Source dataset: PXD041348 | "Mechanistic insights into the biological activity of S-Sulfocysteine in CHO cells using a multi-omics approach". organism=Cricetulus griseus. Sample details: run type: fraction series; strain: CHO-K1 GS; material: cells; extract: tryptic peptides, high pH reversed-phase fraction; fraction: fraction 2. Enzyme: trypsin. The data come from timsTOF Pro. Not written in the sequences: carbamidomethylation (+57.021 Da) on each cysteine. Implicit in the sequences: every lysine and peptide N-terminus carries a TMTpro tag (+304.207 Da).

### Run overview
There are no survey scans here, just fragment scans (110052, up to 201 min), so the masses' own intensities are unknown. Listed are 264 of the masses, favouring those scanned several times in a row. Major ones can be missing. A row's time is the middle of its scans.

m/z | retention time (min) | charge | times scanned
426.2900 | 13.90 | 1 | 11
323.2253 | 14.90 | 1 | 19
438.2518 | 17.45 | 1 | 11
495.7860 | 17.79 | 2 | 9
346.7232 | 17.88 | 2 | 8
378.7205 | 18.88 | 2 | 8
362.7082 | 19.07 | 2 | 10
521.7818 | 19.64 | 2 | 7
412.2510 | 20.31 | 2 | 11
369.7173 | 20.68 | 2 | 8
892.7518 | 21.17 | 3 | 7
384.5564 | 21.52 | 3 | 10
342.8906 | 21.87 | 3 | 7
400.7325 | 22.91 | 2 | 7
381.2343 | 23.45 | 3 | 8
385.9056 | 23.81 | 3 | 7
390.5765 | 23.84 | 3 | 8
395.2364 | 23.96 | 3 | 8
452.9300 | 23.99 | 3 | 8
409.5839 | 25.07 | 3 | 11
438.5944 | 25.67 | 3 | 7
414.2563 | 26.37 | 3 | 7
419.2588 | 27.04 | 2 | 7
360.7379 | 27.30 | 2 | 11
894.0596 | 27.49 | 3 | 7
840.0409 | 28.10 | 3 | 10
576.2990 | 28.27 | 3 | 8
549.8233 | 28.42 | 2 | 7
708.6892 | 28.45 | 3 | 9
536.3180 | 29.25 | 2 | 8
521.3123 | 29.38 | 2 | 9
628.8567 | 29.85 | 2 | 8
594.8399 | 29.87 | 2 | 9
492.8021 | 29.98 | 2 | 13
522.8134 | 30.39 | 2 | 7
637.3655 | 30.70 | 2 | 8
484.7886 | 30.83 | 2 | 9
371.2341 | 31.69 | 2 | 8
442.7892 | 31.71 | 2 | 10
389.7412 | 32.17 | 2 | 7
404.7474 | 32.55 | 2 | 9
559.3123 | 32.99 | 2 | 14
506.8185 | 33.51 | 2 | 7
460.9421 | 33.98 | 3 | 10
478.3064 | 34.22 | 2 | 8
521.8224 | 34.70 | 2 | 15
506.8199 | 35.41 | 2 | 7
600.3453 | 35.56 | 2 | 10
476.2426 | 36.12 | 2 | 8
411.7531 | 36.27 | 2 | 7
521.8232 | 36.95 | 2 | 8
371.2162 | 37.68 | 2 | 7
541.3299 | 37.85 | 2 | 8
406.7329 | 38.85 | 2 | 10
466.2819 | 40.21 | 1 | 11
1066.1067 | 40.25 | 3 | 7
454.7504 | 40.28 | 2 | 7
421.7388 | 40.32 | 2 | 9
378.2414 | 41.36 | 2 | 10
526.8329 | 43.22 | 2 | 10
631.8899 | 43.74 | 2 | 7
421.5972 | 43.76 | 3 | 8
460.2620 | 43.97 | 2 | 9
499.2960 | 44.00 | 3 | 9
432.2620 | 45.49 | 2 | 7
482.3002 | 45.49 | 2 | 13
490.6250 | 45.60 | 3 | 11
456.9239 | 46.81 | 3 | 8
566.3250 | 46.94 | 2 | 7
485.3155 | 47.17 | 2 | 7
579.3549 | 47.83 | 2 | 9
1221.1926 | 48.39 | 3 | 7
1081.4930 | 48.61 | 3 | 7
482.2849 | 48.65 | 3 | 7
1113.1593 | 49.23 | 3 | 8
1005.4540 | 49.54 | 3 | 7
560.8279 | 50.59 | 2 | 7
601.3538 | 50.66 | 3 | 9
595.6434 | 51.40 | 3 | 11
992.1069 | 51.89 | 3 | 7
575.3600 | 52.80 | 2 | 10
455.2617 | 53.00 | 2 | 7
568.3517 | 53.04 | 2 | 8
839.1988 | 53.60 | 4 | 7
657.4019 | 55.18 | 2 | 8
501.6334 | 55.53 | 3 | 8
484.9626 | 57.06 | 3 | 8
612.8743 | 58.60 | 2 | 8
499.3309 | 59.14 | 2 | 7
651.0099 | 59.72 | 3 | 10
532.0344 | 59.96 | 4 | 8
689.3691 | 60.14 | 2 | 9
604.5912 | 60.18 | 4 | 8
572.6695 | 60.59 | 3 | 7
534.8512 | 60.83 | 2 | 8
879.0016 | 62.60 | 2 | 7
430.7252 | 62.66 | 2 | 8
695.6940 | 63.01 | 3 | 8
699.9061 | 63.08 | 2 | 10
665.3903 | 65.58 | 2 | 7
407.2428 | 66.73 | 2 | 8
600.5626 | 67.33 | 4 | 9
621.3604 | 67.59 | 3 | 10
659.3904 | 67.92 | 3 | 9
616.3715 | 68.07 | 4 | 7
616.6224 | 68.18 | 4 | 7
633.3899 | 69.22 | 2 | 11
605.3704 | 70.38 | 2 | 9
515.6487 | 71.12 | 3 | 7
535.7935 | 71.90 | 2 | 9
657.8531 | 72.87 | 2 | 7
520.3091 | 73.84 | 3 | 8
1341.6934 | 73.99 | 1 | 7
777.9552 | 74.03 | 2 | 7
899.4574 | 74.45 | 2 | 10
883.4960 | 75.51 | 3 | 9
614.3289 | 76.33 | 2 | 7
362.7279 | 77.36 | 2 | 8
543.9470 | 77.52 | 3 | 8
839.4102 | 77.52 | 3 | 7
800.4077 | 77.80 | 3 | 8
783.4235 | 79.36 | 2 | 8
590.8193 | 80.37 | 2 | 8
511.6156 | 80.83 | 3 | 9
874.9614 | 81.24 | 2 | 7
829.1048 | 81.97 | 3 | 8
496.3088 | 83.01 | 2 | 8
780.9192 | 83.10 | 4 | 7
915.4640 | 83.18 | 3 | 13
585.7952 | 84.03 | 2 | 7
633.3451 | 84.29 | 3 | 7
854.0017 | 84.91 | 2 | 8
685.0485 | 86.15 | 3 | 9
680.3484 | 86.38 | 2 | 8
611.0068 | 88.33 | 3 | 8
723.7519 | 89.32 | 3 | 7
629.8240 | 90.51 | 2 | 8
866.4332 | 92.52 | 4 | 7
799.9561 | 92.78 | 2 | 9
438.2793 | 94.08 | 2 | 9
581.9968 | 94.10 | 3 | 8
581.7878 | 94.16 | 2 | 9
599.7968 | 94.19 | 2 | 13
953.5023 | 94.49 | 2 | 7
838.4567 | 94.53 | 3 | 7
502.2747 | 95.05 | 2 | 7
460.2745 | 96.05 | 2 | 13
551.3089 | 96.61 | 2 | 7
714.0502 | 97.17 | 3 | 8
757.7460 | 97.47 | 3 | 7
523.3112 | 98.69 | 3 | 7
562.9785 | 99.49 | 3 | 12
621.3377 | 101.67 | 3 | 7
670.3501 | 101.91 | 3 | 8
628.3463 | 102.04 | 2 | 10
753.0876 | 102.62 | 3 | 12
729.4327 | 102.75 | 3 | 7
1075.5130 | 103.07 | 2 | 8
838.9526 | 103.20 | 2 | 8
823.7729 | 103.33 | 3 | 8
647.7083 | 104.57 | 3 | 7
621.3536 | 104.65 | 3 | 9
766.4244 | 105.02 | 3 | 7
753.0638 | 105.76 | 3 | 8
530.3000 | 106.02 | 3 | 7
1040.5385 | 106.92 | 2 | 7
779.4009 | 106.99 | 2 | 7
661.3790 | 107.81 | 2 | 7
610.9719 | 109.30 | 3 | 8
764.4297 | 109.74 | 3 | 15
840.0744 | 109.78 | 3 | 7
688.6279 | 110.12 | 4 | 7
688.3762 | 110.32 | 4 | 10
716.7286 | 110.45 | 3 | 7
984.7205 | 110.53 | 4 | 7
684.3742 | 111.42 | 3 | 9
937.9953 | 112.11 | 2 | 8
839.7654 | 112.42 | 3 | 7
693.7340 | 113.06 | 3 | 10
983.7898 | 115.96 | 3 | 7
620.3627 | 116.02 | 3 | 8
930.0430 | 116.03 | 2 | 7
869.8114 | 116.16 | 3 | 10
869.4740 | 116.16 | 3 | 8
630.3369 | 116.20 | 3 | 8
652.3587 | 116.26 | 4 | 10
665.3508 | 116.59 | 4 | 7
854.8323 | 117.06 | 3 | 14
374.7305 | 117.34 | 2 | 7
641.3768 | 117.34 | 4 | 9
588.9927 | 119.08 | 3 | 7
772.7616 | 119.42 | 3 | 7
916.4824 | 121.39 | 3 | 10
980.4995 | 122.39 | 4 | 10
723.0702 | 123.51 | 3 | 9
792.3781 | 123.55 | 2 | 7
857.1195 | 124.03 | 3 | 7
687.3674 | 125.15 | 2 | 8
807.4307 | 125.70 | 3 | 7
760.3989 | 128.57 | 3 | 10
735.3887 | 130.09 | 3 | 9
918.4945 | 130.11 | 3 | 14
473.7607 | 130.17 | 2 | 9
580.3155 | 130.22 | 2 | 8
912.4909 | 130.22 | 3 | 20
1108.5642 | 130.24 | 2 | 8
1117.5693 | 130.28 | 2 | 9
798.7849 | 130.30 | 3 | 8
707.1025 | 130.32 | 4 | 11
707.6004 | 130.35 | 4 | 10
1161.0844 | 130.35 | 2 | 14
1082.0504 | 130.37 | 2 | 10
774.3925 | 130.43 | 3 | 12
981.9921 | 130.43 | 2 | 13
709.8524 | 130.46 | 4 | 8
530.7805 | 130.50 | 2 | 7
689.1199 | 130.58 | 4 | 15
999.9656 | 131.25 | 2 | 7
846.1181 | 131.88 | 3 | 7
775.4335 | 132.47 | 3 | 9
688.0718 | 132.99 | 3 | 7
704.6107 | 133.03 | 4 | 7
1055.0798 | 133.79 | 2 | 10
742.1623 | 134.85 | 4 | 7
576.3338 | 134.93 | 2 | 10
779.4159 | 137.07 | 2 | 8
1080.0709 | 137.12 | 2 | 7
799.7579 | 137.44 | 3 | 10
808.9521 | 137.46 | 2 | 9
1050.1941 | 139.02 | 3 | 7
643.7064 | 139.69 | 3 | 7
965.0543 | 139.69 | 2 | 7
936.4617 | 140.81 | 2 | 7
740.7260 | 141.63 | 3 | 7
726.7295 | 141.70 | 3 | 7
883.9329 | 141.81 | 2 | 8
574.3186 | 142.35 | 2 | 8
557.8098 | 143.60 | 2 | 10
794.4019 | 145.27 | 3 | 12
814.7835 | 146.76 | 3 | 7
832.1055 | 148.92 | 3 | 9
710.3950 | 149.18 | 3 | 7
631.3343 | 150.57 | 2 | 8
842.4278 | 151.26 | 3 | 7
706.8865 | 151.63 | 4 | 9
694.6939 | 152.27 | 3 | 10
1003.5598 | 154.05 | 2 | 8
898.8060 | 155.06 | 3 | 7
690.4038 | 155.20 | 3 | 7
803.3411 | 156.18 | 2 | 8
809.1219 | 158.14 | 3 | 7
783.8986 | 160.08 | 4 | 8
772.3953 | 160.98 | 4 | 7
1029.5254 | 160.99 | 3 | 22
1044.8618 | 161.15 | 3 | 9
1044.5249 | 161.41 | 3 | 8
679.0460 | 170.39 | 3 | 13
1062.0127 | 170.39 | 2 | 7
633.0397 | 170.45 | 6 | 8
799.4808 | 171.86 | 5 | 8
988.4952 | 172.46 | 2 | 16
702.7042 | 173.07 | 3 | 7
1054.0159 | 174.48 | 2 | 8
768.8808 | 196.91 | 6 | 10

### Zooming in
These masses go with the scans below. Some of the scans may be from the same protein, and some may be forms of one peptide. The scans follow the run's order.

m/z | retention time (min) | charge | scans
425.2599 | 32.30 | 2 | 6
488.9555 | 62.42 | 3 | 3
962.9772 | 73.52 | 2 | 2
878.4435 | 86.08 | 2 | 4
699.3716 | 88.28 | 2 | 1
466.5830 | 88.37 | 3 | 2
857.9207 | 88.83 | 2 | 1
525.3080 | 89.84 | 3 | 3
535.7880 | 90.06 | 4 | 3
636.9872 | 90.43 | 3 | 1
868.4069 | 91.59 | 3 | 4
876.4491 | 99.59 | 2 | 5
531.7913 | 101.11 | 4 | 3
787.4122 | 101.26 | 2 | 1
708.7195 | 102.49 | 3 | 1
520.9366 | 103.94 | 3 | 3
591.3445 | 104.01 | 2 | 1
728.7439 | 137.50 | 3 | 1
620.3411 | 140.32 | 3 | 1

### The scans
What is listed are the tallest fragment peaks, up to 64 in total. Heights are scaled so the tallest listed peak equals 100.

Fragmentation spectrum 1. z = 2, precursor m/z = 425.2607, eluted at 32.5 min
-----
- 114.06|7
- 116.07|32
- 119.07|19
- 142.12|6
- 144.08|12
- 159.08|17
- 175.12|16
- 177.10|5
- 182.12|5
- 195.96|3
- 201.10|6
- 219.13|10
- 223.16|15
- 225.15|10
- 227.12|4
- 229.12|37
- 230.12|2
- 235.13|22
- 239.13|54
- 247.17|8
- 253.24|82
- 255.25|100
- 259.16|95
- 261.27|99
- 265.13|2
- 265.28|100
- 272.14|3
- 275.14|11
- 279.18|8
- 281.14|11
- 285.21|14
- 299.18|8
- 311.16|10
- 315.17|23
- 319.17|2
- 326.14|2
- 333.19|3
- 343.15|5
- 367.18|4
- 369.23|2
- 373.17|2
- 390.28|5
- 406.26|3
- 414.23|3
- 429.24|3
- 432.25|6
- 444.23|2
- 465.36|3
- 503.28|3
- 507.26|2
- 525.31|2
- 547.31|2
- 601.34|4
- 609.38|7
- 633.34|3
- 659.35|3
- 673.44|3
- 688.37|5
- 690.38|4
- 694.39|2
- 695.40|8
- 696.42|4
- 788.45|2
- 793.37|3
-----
Leading candidate: unidentified

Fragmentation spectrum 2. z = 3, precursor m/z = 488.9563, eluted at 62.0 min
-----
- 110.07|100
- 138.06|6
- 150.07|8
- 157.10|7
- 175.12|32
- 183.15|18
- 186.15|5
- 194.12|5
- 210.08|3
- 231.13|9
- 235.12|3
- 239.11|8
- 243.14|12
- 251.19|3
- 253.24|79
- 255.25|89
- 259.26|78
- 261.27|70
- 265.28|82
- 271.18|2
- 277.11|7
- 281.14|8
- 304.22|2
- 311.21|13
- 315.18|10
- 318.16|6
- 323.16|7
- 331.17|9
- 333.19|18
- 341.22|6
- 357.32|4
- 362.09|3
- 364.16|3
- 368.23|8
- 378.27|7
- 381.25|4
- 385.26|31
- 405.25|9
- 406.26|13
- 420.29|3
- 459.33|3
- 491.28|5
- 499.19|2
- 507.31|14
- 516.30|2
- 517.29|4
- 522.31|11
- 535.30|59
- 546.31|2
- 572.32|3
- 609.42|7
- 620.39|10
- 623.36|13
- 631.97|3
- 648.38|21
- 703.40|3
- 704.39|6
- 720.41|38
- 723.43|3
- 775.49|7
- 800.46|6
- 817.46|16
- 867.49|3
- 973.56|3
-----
Leading candidate: TELPPTHPIR (99%)
From: 14-3-3 protein epsilon (LOC100753603, A0A8C2LRM9)
Fragment assignments:
- 110.07: Imm-H
- 175.12: y1
- 271.18: y2-NH3
- 368.23: y3-NH3
- 378.27: a1
- 385.26: y3
- 406.26: b1
- 507.31: a2
- 517.29: b2-H2O
- 522.31: y4
- 535.30: b2
- 620.39: a3
- 623.36: y5
- 648.38: b3
- 720.41: y6
- 817.46: y7

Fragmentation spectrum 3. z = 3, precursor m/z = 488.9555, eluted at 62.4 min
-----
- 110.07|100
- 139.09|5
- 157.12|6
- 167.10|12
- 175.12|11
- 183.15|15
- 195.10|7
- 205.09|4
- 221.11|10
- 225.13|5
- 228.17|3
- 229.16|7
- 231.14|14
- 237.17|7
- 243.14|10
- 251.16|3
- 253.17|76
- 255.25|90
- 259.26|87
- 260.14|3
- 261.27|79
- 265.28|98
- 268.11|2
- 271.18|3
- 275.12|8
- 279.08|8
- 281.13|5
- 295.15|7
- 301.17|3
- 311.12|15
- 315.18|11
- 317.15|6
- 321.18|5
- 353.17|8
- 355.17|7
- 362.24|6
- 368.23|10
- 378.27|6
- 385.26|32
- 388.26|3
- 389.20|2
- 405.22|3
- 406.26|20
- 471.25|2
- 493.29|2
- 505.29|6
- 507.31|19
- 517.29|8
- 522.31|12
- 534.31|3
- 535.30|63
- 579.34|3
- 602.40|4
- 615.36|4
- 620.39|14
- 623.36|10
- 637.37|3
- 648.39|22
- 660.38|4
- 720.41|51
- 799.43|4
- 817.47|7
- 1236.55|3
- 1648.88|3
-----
The same precursor as scan 2 and at about the same time. Recurring here: that scan's b2, b3, y1, y3, y4, y5, y6 and y7.
Leading candidate: TELPPTHPIR (99%)
From: 14-3-3 protein epsilon (LOC100753603, A0A8C2LRM9)
Fragment assignments:
- 110.07: Imm-H
- 175.12: y1
- 368.23: y3-NH3
- 378.27: a1
- 385.26: y3
- 406.26: b1
- 505.29: y4-NH3
- 507.31: a2
- 517.29: b2-H2O
- 522.31: y4
- 535.30: b2
- 620.39: a3
- 623.36: y5
- 648.39: b3
- 720.41: y6
- 817.47: y7

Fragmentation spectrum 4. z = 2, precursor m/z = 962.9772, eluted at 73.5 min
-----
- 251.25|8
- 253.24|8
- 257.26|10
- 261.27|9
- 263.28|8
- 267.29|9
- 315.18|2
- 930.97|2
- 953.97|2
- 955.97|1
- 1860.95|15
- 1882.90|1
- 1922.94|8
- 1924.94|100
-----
Leading candidate: QLM(+15.99)ESPANEMTPTR (35%) or QLMESPANEM(+15.99)TPTR (25%)
From: Cytosol aminopeptidase (Lap3, A0A098KXE1), if the peptide is right
Fragment assignments (first sequence):
- 930.97: precursor-CH4SO^2
- 953.97: precursor-H2O^2
- 1924.94: precursor

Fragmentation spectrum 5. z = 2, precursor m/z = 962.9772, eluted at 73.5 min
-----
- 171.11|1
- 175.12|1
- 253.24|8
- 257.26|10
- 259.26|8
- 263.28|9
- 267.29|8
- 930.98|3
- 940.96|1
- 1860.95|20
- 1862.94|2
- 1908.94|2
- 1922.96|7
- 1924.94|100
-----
Leading candidate: QLM(+15.99)ESPANEMTPTR (35%) or QLMESPANEM(+15.99)TPTR (25%)
From: Cytosol aminopeptidase (Lap3, A0A098KXE1), if the peptide is right
Fragment assignments (first sequence):
- 175.12: y1
- 930.98: precursor-CH4SO^2
- 1924.94: precursor

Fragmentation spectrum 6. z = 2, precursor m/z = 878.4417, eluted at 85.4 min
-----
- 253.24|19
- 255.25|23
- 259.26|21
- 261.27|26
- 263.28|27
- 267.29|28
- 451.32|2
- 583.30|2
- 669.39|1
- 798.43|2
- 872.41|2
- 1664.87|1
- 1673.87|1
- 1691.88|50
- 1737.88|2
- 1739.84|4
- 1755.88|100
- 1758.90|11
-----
Leading candidate: YDEM(+15.99)VESMK (90%)
From: 14-3-3 protein epsilon (LOC100753603, A0A8C2LRM9)
Fragment assignments:
- 451.32: y1
- 583.30: b2
- 669.39: y3
- 798.43: y4
- 1755.88: precursor

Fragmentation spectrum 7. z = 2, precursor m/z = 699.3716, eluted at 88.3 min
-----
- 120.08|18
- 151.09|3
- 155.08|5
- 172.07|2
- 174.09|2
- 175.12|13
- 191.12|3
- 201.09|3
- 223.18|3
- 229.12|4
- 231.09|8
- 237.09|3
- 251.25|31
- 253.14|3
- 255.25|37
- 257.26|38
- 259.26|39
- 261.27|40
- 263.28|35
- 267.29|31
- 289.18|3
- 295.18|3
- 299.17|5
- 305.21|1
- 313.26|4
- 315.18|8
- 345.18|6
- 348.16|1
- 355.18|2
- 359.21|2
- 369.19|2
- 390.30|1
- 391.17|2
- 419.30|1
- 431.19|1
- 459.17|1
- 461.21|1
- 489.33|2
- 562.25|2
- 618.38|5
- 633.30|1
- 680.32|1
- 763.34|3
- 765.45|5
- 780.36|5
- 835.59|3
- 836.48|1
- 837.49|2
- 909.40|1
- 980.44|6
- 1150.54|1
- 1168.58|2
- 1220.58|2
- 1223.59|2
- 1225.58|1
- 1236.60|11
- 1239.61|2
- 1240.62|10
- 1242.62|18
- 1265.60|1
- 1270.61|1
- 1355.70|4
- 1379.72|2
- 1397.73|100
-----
Leading candidate: LAEFATGNDR (90%)
From: 14-3-3 protein epsilon (LOC100753603, A0A8C2LRM9)
Fragment assignments:
- 120.08: Imm-F
- 175.12: y1
- 305.21: intact tag
- 390.30: a1
- 461.21: y4
- 489.33: b2
- 562.25: y5
- 618.38: b3
- 633.30: y6
- 763.34: y7-NH3
- 765.45: b4
- 780.36: y7
- 836.48: b5
- 909.40: y8
- 980.44: y9
- 1397.73: precursor

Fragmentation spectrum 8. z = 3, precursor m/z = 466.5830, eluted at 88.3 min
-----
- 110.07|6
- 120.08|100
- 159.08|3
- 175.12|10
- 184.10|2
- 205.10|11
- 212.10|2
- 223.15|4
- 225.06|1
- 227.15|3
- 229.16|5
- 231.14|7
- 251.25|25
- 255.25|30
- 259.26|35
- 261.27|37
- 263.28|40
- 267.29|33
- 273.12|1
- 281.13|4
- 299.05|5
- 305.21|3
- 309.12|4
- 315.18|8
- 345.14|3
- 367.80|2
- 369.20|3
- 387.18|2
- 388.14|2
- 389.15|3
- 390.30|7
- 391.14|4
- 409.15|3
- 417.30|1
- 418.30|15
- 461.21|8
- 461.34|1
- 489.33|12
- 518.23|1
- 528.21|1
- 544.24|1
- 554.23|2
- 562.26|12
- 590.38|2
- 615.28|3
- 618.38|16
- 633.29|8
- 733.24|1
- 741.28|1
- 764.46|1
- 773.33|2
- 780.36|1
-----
Same neutral mass as scan 7, in a different charge state and at about the same time. Recurring here: scan 7's b2, b3, y1, y4, y5, y6 and y7.
Leading candidate: LAEFATGNDR (99%)
From: 14-3-3 protein epsilon (LOC100753603, A0A8C2LRM9)
Fragment assignments:
- 120.08: Imm-F
- 175.12: y1
- 273.12: y2-NH3
- 305.21: intact tag
- 388.14: int. TGND
- 390.30: a1
- 418.30: b1
- 461.21: y4
- 461.34: a2
- 489.33: b2
- 544.24: y5-H2O
- 562.26: y5
- 590.38: a3
- 615.28: y6-H2O
- 618.38: b3
- 633.29: y6
- 780.36: y7

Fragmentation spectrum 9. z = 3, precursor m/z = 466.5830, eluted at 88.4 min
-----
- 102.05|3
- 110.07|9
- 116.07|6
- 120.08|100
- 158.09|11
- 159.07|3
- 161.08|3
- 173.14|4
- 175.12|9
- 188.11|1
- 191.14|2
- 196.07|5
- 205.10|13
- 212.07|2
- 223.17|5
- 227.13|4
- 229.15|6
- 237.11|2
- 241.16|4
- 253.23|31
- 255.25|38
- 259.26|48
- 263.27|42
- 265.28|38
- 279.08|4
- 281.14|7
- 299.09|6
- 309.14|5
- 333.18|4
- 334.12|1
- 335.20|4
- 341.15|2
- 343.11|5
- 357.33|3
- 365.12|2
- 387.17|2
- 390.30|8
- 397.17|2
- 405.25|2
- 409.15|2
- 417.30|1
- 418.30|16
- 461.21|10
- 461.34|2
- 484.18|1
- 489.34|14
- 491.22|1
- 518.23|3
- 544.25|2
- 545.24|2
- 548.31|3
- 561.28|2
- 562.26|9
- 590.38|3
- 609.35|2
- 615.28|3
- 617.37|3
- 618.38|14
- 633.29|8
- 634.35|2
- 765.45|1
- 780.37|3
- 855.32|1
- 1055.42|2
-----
Same precursor as scan 8 and at about the same time. Recurring here: that scan's b1, b2, b3, y1, y4, y5, y6 and y7.
Leading candidate: LAEFATGNDR (99%)
From: 14-3-3 protein epsilon (LOC100753603, A0A8C2LRM9)
Fragment assignments:
- 120.08: Imm-F
- 175.12: y1
- 387.17: y3-NH3
- 390.30: a1
- 418.30: b1
- 461.21: y4
- 461.34: a2
- 489.34: b2
- 544.25: y5-H2O
- 545.24: y5-NH3
- 562.26: y5
- 590.38: a3
- 615.28: y6-H2O
- 618.38: b3
- 633.29: y6
- 765.45: b4
- 780.37: y7

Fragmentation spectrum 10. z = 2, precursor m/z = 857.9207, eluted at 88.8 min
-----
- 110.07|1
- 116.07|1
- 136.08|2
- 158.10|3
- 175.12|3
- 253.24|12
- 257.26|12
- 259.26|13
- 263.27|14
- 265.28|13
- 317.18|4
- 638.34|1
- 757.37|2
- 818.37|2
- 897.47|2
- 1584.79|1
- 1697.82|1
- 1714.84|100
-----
Leading candidate: LYGSGDQEAWER (60%)
From: Cytosol aminopeptidase (Lap3, A0A098KXE1), if the peptide is right
Fragment assignments:
- 136.08: Imm-Y
- 175.12: y1
- 818.37: y6
- 897.47: b6
- 1714.84: precursor

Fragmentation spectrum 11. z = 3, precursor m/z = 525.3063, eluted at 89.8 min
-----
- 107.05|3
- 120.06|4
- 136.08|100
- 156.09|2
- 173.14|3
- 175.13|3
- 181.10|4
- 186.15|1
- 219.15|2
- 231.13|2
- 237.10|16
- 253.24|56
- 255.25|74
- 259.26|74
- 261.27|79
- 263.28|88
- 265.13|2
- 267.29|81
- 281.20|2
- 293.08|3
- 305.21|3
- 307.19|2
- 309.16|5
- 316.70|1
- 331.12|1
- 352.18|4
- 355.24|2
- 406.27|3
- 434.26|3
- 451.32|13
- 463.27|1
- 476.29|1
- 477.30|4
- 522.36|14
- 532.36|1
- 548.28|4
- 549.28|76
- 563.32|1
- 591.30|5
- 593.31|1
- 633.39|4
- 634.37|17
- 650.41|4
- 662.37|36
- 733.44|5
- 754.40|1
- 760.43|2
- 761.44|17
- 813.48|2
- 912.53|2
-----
Leading candidate: EDLVYQAK (99%)
From: 14-3-3 protein epsilon (LOC100753603, A0A8C2LRM9)
Fragment assignments:
- 136.08: Imm-Y
- 305.21: intact tag
- 434.26: b1
- 451.32: y1
- 522.36: y2
- 549.28: b2
- 633.39: y3-NH3
- 634.37: a3
- 650.41: y3
- 662.37: b3
- 733.44: a4
- 761.44: b4
- 813.48: y4

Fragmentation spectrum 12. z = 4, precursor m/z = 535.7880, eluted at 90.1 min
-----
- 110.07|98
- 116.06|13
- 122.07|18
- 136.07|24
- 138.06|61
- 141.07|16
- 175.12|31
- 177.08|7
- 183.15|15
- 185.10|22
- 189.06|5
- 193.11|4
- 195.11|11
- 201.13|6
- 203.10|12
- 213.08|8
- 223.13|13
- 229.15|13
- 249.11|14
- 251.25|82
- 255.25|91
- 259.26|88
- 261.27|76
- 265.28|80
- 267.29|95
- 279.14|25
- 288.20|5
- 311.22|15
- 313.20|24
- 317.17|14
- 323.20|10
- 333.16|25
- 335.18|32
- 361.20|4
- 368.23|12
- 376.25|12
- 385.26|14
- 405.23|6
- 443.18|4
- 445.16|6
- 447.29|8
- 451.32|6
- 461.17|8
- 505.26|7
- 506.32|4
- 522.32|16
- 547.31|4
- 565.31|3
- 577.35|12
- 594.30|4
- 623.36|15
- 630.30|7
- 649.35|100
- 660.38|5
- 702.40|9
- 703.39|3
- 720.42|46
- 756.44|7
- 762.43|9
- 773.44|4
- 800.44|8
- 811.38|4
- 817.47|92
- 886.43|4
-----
Compared with scan 2, this peptide measures about 675.28 Da heavier. The peaks in common include scan 2's y3, y4, y5, y6 and y7.
Leading candidate: AASDIAM(+15.99)TELPPTHPIR (99%)
From: 14-3-3 protein epsilon (LOC100753603, A0A8C2LRM9)
Fragment assignments:
- 110.07: Imm-H
- 288.20: y2
- 368.23: y3-NH3
- 376.25: b1
- 385.26: y3
- 447.29: b2
- 506.32: a3
- 522.32: y4
- 623.36: y5
- 649.35: b4
- 702.40: y6-H2O
- 703.39: y6-NH3
- 720.42: y6
- 762.43: b5
- 800.44: y7-NH3
- 817.47: y7

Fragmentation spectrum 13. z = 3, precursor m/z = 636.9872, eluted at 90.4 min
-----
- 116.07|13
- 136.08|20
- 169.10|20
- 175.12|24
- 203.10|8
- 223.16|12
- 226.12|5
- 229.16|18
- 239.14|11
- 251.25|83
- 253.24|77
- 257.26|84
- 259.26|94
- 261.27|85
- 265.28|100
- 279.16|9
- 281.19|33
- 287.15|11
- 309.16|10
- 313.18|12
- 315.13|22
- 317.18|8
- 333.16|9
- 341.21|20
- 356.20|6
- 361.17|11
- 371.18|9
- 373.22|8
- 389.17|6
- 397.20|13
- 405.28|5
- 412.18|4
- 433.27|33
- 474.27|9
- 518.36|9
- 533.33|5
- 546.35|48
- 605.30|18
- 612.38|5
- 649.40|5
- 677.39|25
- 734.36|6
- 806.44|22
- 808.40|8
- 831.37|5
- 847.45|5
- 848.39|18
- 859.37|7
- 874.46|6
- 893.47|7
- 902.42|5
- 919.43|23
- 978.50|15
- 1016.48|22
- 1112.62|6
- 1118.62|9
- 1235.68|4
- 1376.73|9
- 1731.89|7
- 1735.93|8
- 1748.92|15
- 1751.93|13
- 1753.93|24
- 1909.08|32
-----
Leading candidate: QLMESPANEMTPTR (99%)
From: Cytosol aminopeptidase (Lap3, A0A098KXE1)
Fragment assignments:
- 175.12: y1
- 356.20: y3-NH3
- 373.22: y3
- 405.28: a1
- 412.18: int. PANE
- 433.27: b1
- 474.27: y4
- 518.36: a2
- 546.35: b2
- 605.30: y5
- 649.40: a3
- 677.39: b3
- 734.36: y6
- 806.44: b4
- 831.37: y7-NH3
- 848.39: y7
- 893.47: b5
- 902.42: y8-NH3
- 919.43: y8
- 1016.48: y9

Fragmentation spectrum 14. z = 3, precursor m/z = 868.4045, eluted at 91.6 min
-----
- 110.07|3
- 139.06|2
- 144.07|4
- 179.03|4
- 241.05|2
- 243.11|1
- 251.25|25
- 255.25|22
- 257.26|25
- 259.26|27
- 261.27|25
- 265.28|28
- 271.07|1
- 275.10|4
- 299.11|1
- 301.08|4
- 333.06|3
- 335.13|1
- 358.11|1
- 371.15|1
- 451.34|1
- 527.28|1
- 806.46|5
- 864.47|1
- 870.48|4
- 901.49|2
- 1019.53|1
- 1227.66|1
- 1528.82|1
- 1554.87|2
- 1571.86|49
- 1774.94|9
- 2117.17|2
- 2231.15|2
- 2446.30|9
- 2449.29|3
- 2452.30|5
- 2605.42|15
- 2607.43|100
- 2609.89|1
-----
Leading candidate: unknown

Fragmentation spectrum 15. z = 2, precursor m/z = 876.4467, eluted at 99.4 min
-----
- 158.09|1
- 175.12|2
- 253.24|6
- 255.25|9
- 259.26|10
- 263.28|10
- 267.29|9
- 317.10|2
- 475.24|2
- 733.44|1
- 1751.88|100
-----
Leading candidate: LVTDENVSDNWR (90%)
From: Low molecular weight phosphotyrosine protein phosphatase (Acp1, A0A8C2LH05)
Fragment assignments:
- 158.09: y1-NH3
- 175.12: y1
- 475.24: y3
- 733.44: b4
- 1751.88: precursor

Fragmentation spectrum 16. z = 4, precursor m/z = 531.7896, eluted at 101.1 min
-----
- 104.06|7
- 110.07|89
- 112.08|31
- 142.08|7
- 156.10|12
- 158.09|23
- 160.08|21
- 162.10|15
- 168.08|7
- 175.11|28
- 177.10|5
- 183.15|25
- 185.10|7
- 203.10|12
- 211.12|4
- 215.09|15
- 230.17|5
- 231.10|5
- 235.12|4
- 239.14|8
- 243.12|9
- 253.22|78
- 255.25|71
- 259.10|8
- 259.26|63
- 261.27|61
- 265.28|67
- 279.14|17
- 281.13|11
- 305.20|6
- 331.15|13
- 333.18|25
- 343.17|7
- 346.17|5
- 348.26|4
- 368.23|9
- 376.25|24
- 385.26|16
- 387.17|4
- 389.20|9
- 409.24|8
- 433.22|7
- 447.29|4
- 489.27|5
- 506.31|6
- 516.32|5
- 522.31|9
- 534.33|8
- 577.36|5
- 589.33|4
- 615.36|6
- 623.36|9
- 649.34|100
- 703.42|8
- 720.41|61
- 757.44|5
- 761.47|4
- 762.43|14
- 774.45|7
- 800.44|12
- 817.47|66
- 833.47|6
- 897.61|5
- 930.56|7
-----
Relative to scan 12, this peptide measures about 15.99 Da lighter. Shared peaks include scan 12's b2, b4, b5, y3, y4, y5, y6 and y7.
Leading candidate: AASDIAMTELPPTHPIR (99%)
From: 14-3-3 protein epsilon (LOC100753603, A0A8C2LRM9)
Fragment assignments:
- 110.07: Imm-H
- 158.09: y1-NH3
- 348.26: a1
- 368.23: y3-NH3
- 376.25: b1
- 385.26: y3
- 409.24: y7^2
- 447.29: b2
- 516.32: b3-H2O
- 522.31: y4
- 534.33: b3
- 623.36: y5
- 649.34: b4
- 720.41: y6
- 762.43: b5
- 800.44: y7-NH3
- 817.47: y7
- 833.47: b6
- 930.56: y8

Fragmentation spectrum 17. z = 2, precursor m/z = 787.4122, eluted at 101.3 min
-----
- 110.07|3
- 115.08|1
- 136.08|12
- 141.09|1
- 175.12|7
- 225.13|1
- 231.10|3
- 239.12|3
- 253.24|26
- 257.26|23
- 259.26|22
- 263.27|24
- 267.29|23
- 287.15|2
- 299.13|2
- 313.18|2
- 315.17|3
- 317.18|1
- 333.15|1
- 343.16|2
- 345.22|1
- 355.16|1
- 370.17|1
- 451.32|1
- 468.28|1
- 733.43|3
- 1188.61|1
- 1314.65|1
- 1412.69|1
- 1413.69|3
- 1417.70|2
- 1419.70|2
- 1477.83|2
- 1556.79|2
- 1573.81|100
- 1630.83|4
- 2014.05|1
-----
Leading candidate: YYEILNSPDR (45%)
From: 14-3-3 protein epsilon (LOC100753603, A0A8C2LRM9), if the peptide is right
Fragment assignments:
- 136.08: Imm-Y
- 175.12: y1
- 370.17: y3-NH3
- 468.28: b1
- 1573.81: precursor

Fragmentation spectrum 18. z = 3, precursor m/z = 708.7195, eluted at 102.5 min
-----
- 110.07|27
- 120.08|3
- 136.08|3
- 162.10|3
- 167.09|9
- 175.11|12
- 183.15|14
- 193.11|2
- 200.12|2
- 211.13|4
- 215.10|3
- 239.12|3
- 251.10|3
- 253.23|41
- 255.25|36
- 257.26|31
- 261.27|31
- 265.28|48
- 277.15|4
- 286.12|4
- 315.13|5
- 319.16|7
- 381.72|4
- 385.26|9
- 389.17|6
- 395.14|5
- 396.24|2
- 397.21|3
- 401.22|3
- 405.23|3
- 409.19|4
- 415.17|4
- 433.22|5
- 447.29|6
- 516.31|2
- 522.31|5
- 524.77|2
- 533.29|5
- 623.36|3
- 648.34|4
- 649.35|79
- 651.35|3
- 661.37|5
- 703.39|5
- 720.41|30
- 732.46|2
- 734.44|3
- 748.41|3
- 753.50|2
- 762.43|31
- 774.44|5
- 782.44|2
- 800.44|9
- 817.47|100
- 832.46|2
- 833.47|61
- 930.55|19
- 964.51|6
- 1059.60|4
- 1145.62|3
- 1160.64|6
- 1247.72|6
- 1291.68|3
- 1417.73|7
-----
Same neutral mass as scan 16, at another charge. The peaks in common include scan 16's b5, b6, y3, y4, y5, y6, y7 and y8.
Leading candidate: AASDIAMTELPPTHPIR (99%)
From: 14-3-3 protein epsilon (LOC100753603, A0A8C2LRM9)
Fragment assignments:
- 110.07: Imm-H
- 239.12: int. TH
- 385.26: y3
- 447.29: b2
- 516.31: b3-H2O
- 522.31: y4
- 623.36: y5
- 649.35: b4
- 703.39: y6-NH3
- 720.41: y6
- 734.44: a5
- 762.43: b5
- 800.44: y7-NH3
- 817.47: y7
- 833.47: b6
- 930.55: y8
- 964.51: b7
- 1059.60: y9
- 1160.64: y10
- 1291.68: y11

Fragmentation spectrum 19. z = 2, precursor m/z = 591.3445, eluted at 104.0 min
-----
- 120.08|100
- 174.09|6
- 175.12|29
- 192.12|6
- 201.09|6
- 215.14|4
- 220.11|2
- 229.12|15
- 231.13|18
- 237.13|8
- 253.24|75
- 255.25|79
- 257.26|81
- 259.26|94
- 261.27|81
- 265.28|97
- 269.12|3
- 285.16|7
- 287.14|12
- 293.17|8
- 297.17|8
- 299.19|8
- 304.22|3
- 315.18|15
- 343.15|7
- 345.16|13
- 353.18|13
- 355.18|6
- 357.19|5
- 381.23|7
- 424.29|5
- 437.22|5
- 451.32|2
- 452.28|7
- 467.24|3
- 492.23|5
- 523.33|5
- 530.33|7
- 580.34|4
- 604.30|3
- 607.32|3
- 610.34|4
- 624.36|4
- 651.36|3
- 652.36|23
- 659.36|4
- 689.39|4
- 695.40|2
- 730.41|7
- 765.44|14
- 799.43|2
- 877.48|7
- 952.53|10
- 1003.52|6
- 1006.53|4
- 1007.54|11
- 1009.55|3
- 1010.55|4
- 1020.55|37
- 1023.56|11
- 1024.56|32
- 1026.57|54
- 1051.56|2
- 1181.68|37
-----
Leading candidate: FAEIIER (95%)
From: Cytosol aminopeptidase (Lap3, A0A098KXE1)
Fragment assignments:
- 120.08: Imm-F
- 175.12: y1
- 287.14: y2-NH3
- 424.29: a1
- 452.28: b1
- 523.33: b2
- 530.33: y4
- 624.36: a3
- 652.36: b3
- 659.36: y5
- 730.41: y6
- 765.44: b4
- 1181.68: precursor

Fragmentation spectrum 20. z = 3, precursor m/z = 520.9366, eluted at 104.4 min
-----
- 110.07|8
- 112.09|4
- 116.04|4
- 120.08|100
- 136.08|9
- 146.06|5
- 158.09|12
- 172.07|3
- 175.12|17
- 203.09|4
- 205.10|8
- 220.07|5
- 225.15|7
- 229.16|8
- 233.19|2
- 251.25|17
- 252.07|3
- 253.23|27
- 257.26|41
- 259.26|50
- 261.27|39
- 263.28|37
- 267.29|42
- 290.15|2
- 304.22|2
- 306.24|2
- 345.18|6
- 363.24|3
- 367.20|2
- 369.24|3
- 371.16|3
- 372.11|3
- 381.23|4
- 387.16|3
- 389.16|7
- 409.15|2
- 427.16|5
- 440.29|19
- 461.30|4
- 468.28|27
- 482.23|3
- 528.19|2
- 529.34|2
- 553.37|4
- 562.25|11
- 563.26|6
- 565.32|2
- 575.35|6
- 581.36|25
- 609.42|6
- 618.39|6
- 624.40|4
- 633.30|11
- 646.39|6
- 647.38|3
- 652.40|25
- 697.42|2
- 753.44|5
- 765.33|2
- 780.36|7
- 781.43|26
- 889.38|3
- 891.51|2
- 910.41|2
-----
Relative to scan 7, this peptide measures about 163.06 Da heavier. The peaks in common include that scan's y5, y6 and y7. Shifted by that mass: that scan's b2 to 652.40 (b3 here), b3 to 781.43 (b4 here).
Leading candidate: YLAEFATGNDR (99%)
From: 14-3-3 protein epsilon (LOC100753603, A0A8C2LRM9)
Fragment assignments:
- 112.09: Imm-R-NH3
- 120.08: Imm-F
- 136.08: Imm-Y
- 158.09: y1-NH3
- 290.15: y2
- 387.16: y3-NH3
- 440.29: a1
- 468.28: b1
- 553.37: a2
- 562.25: y5
- 581.36: b2
- 624.40: a3
- 633.30: y6
- 652.40: b3
- 780.36: y7
- 781.43: b4

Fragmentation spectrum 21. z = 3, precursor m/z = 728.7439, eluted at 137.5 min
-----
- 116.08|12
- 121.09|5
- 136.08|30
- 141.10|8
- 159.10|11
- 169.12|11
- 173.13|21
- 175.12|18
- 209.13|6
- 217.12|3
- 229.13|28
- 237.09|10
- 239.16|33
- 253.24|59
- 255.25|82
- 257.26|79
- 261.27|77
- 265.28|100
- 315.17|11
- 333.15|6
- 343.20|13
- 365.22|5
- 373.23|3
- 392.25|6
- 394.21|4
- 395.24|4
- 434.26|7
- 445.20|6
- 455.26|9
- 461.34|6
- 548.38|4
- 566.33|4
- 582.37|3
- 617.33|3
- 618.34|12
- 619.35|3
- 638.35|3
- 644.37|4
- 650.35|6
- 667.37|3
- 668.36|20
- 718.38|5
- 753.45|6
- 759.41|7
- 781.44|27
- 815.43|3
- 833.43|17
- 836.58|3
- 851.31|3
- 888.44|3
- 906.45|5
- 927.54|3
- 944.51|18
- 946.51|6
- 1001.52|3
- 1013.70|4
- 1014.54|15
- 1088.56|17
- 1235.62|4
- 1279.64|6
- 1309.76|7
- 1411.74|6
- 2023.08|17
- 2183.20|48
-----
Leading candidate: unassigned
Several fragments fit a peptide of similar m/z: SPESQLFSIEDIQEVR/3 at m/z 727.72, with y1 175.12, b3 618.34, y5 644.37, b5 833.43, y7 888.44, y9 1088.56, y10 1235.62

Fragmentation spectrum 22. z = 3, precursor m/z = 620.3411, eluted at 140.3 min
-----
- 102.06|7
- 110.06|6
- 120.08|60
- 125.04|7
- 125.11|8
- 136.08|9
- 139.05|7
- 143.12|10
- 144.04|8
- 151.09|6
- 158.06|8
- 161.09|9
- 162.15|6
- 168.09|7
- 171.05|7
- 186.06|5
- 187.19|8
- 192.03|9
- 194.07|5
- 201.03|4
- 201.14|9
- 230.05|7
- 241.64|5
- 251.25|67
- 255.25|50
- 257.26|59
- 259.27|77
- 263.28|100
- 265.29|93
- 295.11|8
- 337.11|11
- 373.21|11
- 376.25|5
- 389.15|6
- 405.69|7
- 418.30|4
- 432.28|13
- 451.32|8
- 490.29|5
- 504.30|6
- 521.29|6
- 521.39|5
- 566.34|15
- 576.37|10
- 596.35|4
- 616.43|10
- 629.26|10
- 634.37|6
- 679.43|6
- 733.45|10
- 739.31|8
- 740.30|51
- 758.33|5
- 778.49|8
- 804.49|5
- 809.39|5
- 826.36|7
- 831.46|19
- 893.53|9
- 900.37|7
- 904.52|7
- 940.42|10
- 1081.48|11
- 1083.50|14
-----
Leading candidate: CCDILDVLDK (55%)
From: 14-3-3 protein epsilon (LOC100753603, A0A8C2LRM9), if the peptide is right
Fragment assignments:
- 451.32: y1
- 566.34: y2
- 679.43: y3
- 740.30: b3
- 778.49: y4
- 893.53: y5
- 1081.48: b6

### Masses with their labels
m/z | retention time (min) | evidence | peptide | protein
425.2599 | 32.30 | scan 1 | unknown | -
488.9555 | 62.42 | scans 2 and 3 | TELPPTHPIR | 14-3-3 protein epsilon (A0A8C2LRM9)
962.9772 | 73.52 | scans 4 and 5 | QLM(+15.99)ESPANEMTPTR (only a guess) | Lap3, if the peptide is right
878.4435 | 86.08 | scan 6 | YDEM(+15.99)VESMK | 14-3-3 protein epsilon (A0A8C2LRM9)
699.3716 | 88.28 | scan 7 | LAEFATGNDR | 14-3-3 protein epsilon (A0A8C2LRM9)
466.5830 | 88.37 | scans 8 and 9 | LAEFATGNDR | 14-3-3 protein epsilon (A0A8C2LRM9)
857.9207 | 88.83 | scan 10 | LYGSGDQEAWER (uncertain) | Lap3, if the peptide is right
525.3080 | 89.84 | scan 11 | EDLVYQAK | 14-3-3 protein epsilon (A0A8C2LRM9)
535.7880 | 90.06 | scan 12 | AASDIAM(+15.99)TELPPTHPIR | 14-3-3 protein epsilon (A0A8C2LRM9)
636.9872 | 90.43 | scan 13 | QLMESPANEMTPTR | Lap3
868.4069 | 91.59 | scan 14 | unknown | -
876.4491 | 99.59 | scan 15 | LVTDENVSDNWR | Acp1
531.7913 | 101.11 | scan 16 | AASDIAMTELPPTHPIR | 14-3-3 protein epsilon (A0A8C2LRM9)
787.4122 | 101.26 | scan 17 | YYEILNSPDR (only a guess) | 14-3-3 protein epsilon (A0A8C2LRM9), if the peptide is right
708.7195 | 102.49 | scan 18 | AASDIAMTELPPTHPIR | 14-3-3 protein epsilon (A0A8C2LRM9)
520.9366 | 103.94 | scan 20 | YLAEFATGNDR | 14-3-3 protein epsilon (A0A8C2LRM9)
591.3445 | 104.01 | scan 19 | FAEIIER | Lap3
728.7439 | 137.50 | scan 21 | unknown | -
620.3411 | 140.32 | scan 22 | CCDILDVLDK (uncertain) | 14-3-3 protein epsilon (A0A8C2LRM9), if the peptide is right

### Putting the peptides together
- Scans 2, 3, 6, 7, 8, 9, 11, 12, 16, 18 and 20: 6 peptides of 14-3-3 protein epsilon (LOC100753603, A0A8C2LRM9). These scans cover residues 5-12, 20-28, 131-141 and 154-170 of its 255 residues. Scans 17 and 22 may belong here too.
- Scans 13 and 19: 2 peptides of Cytosol aminopeptidase (Lap3, A0A098KXE1). These scans cover residues 201-221 of its 519 residues. Scans 4, 5 and 10 may belong here too.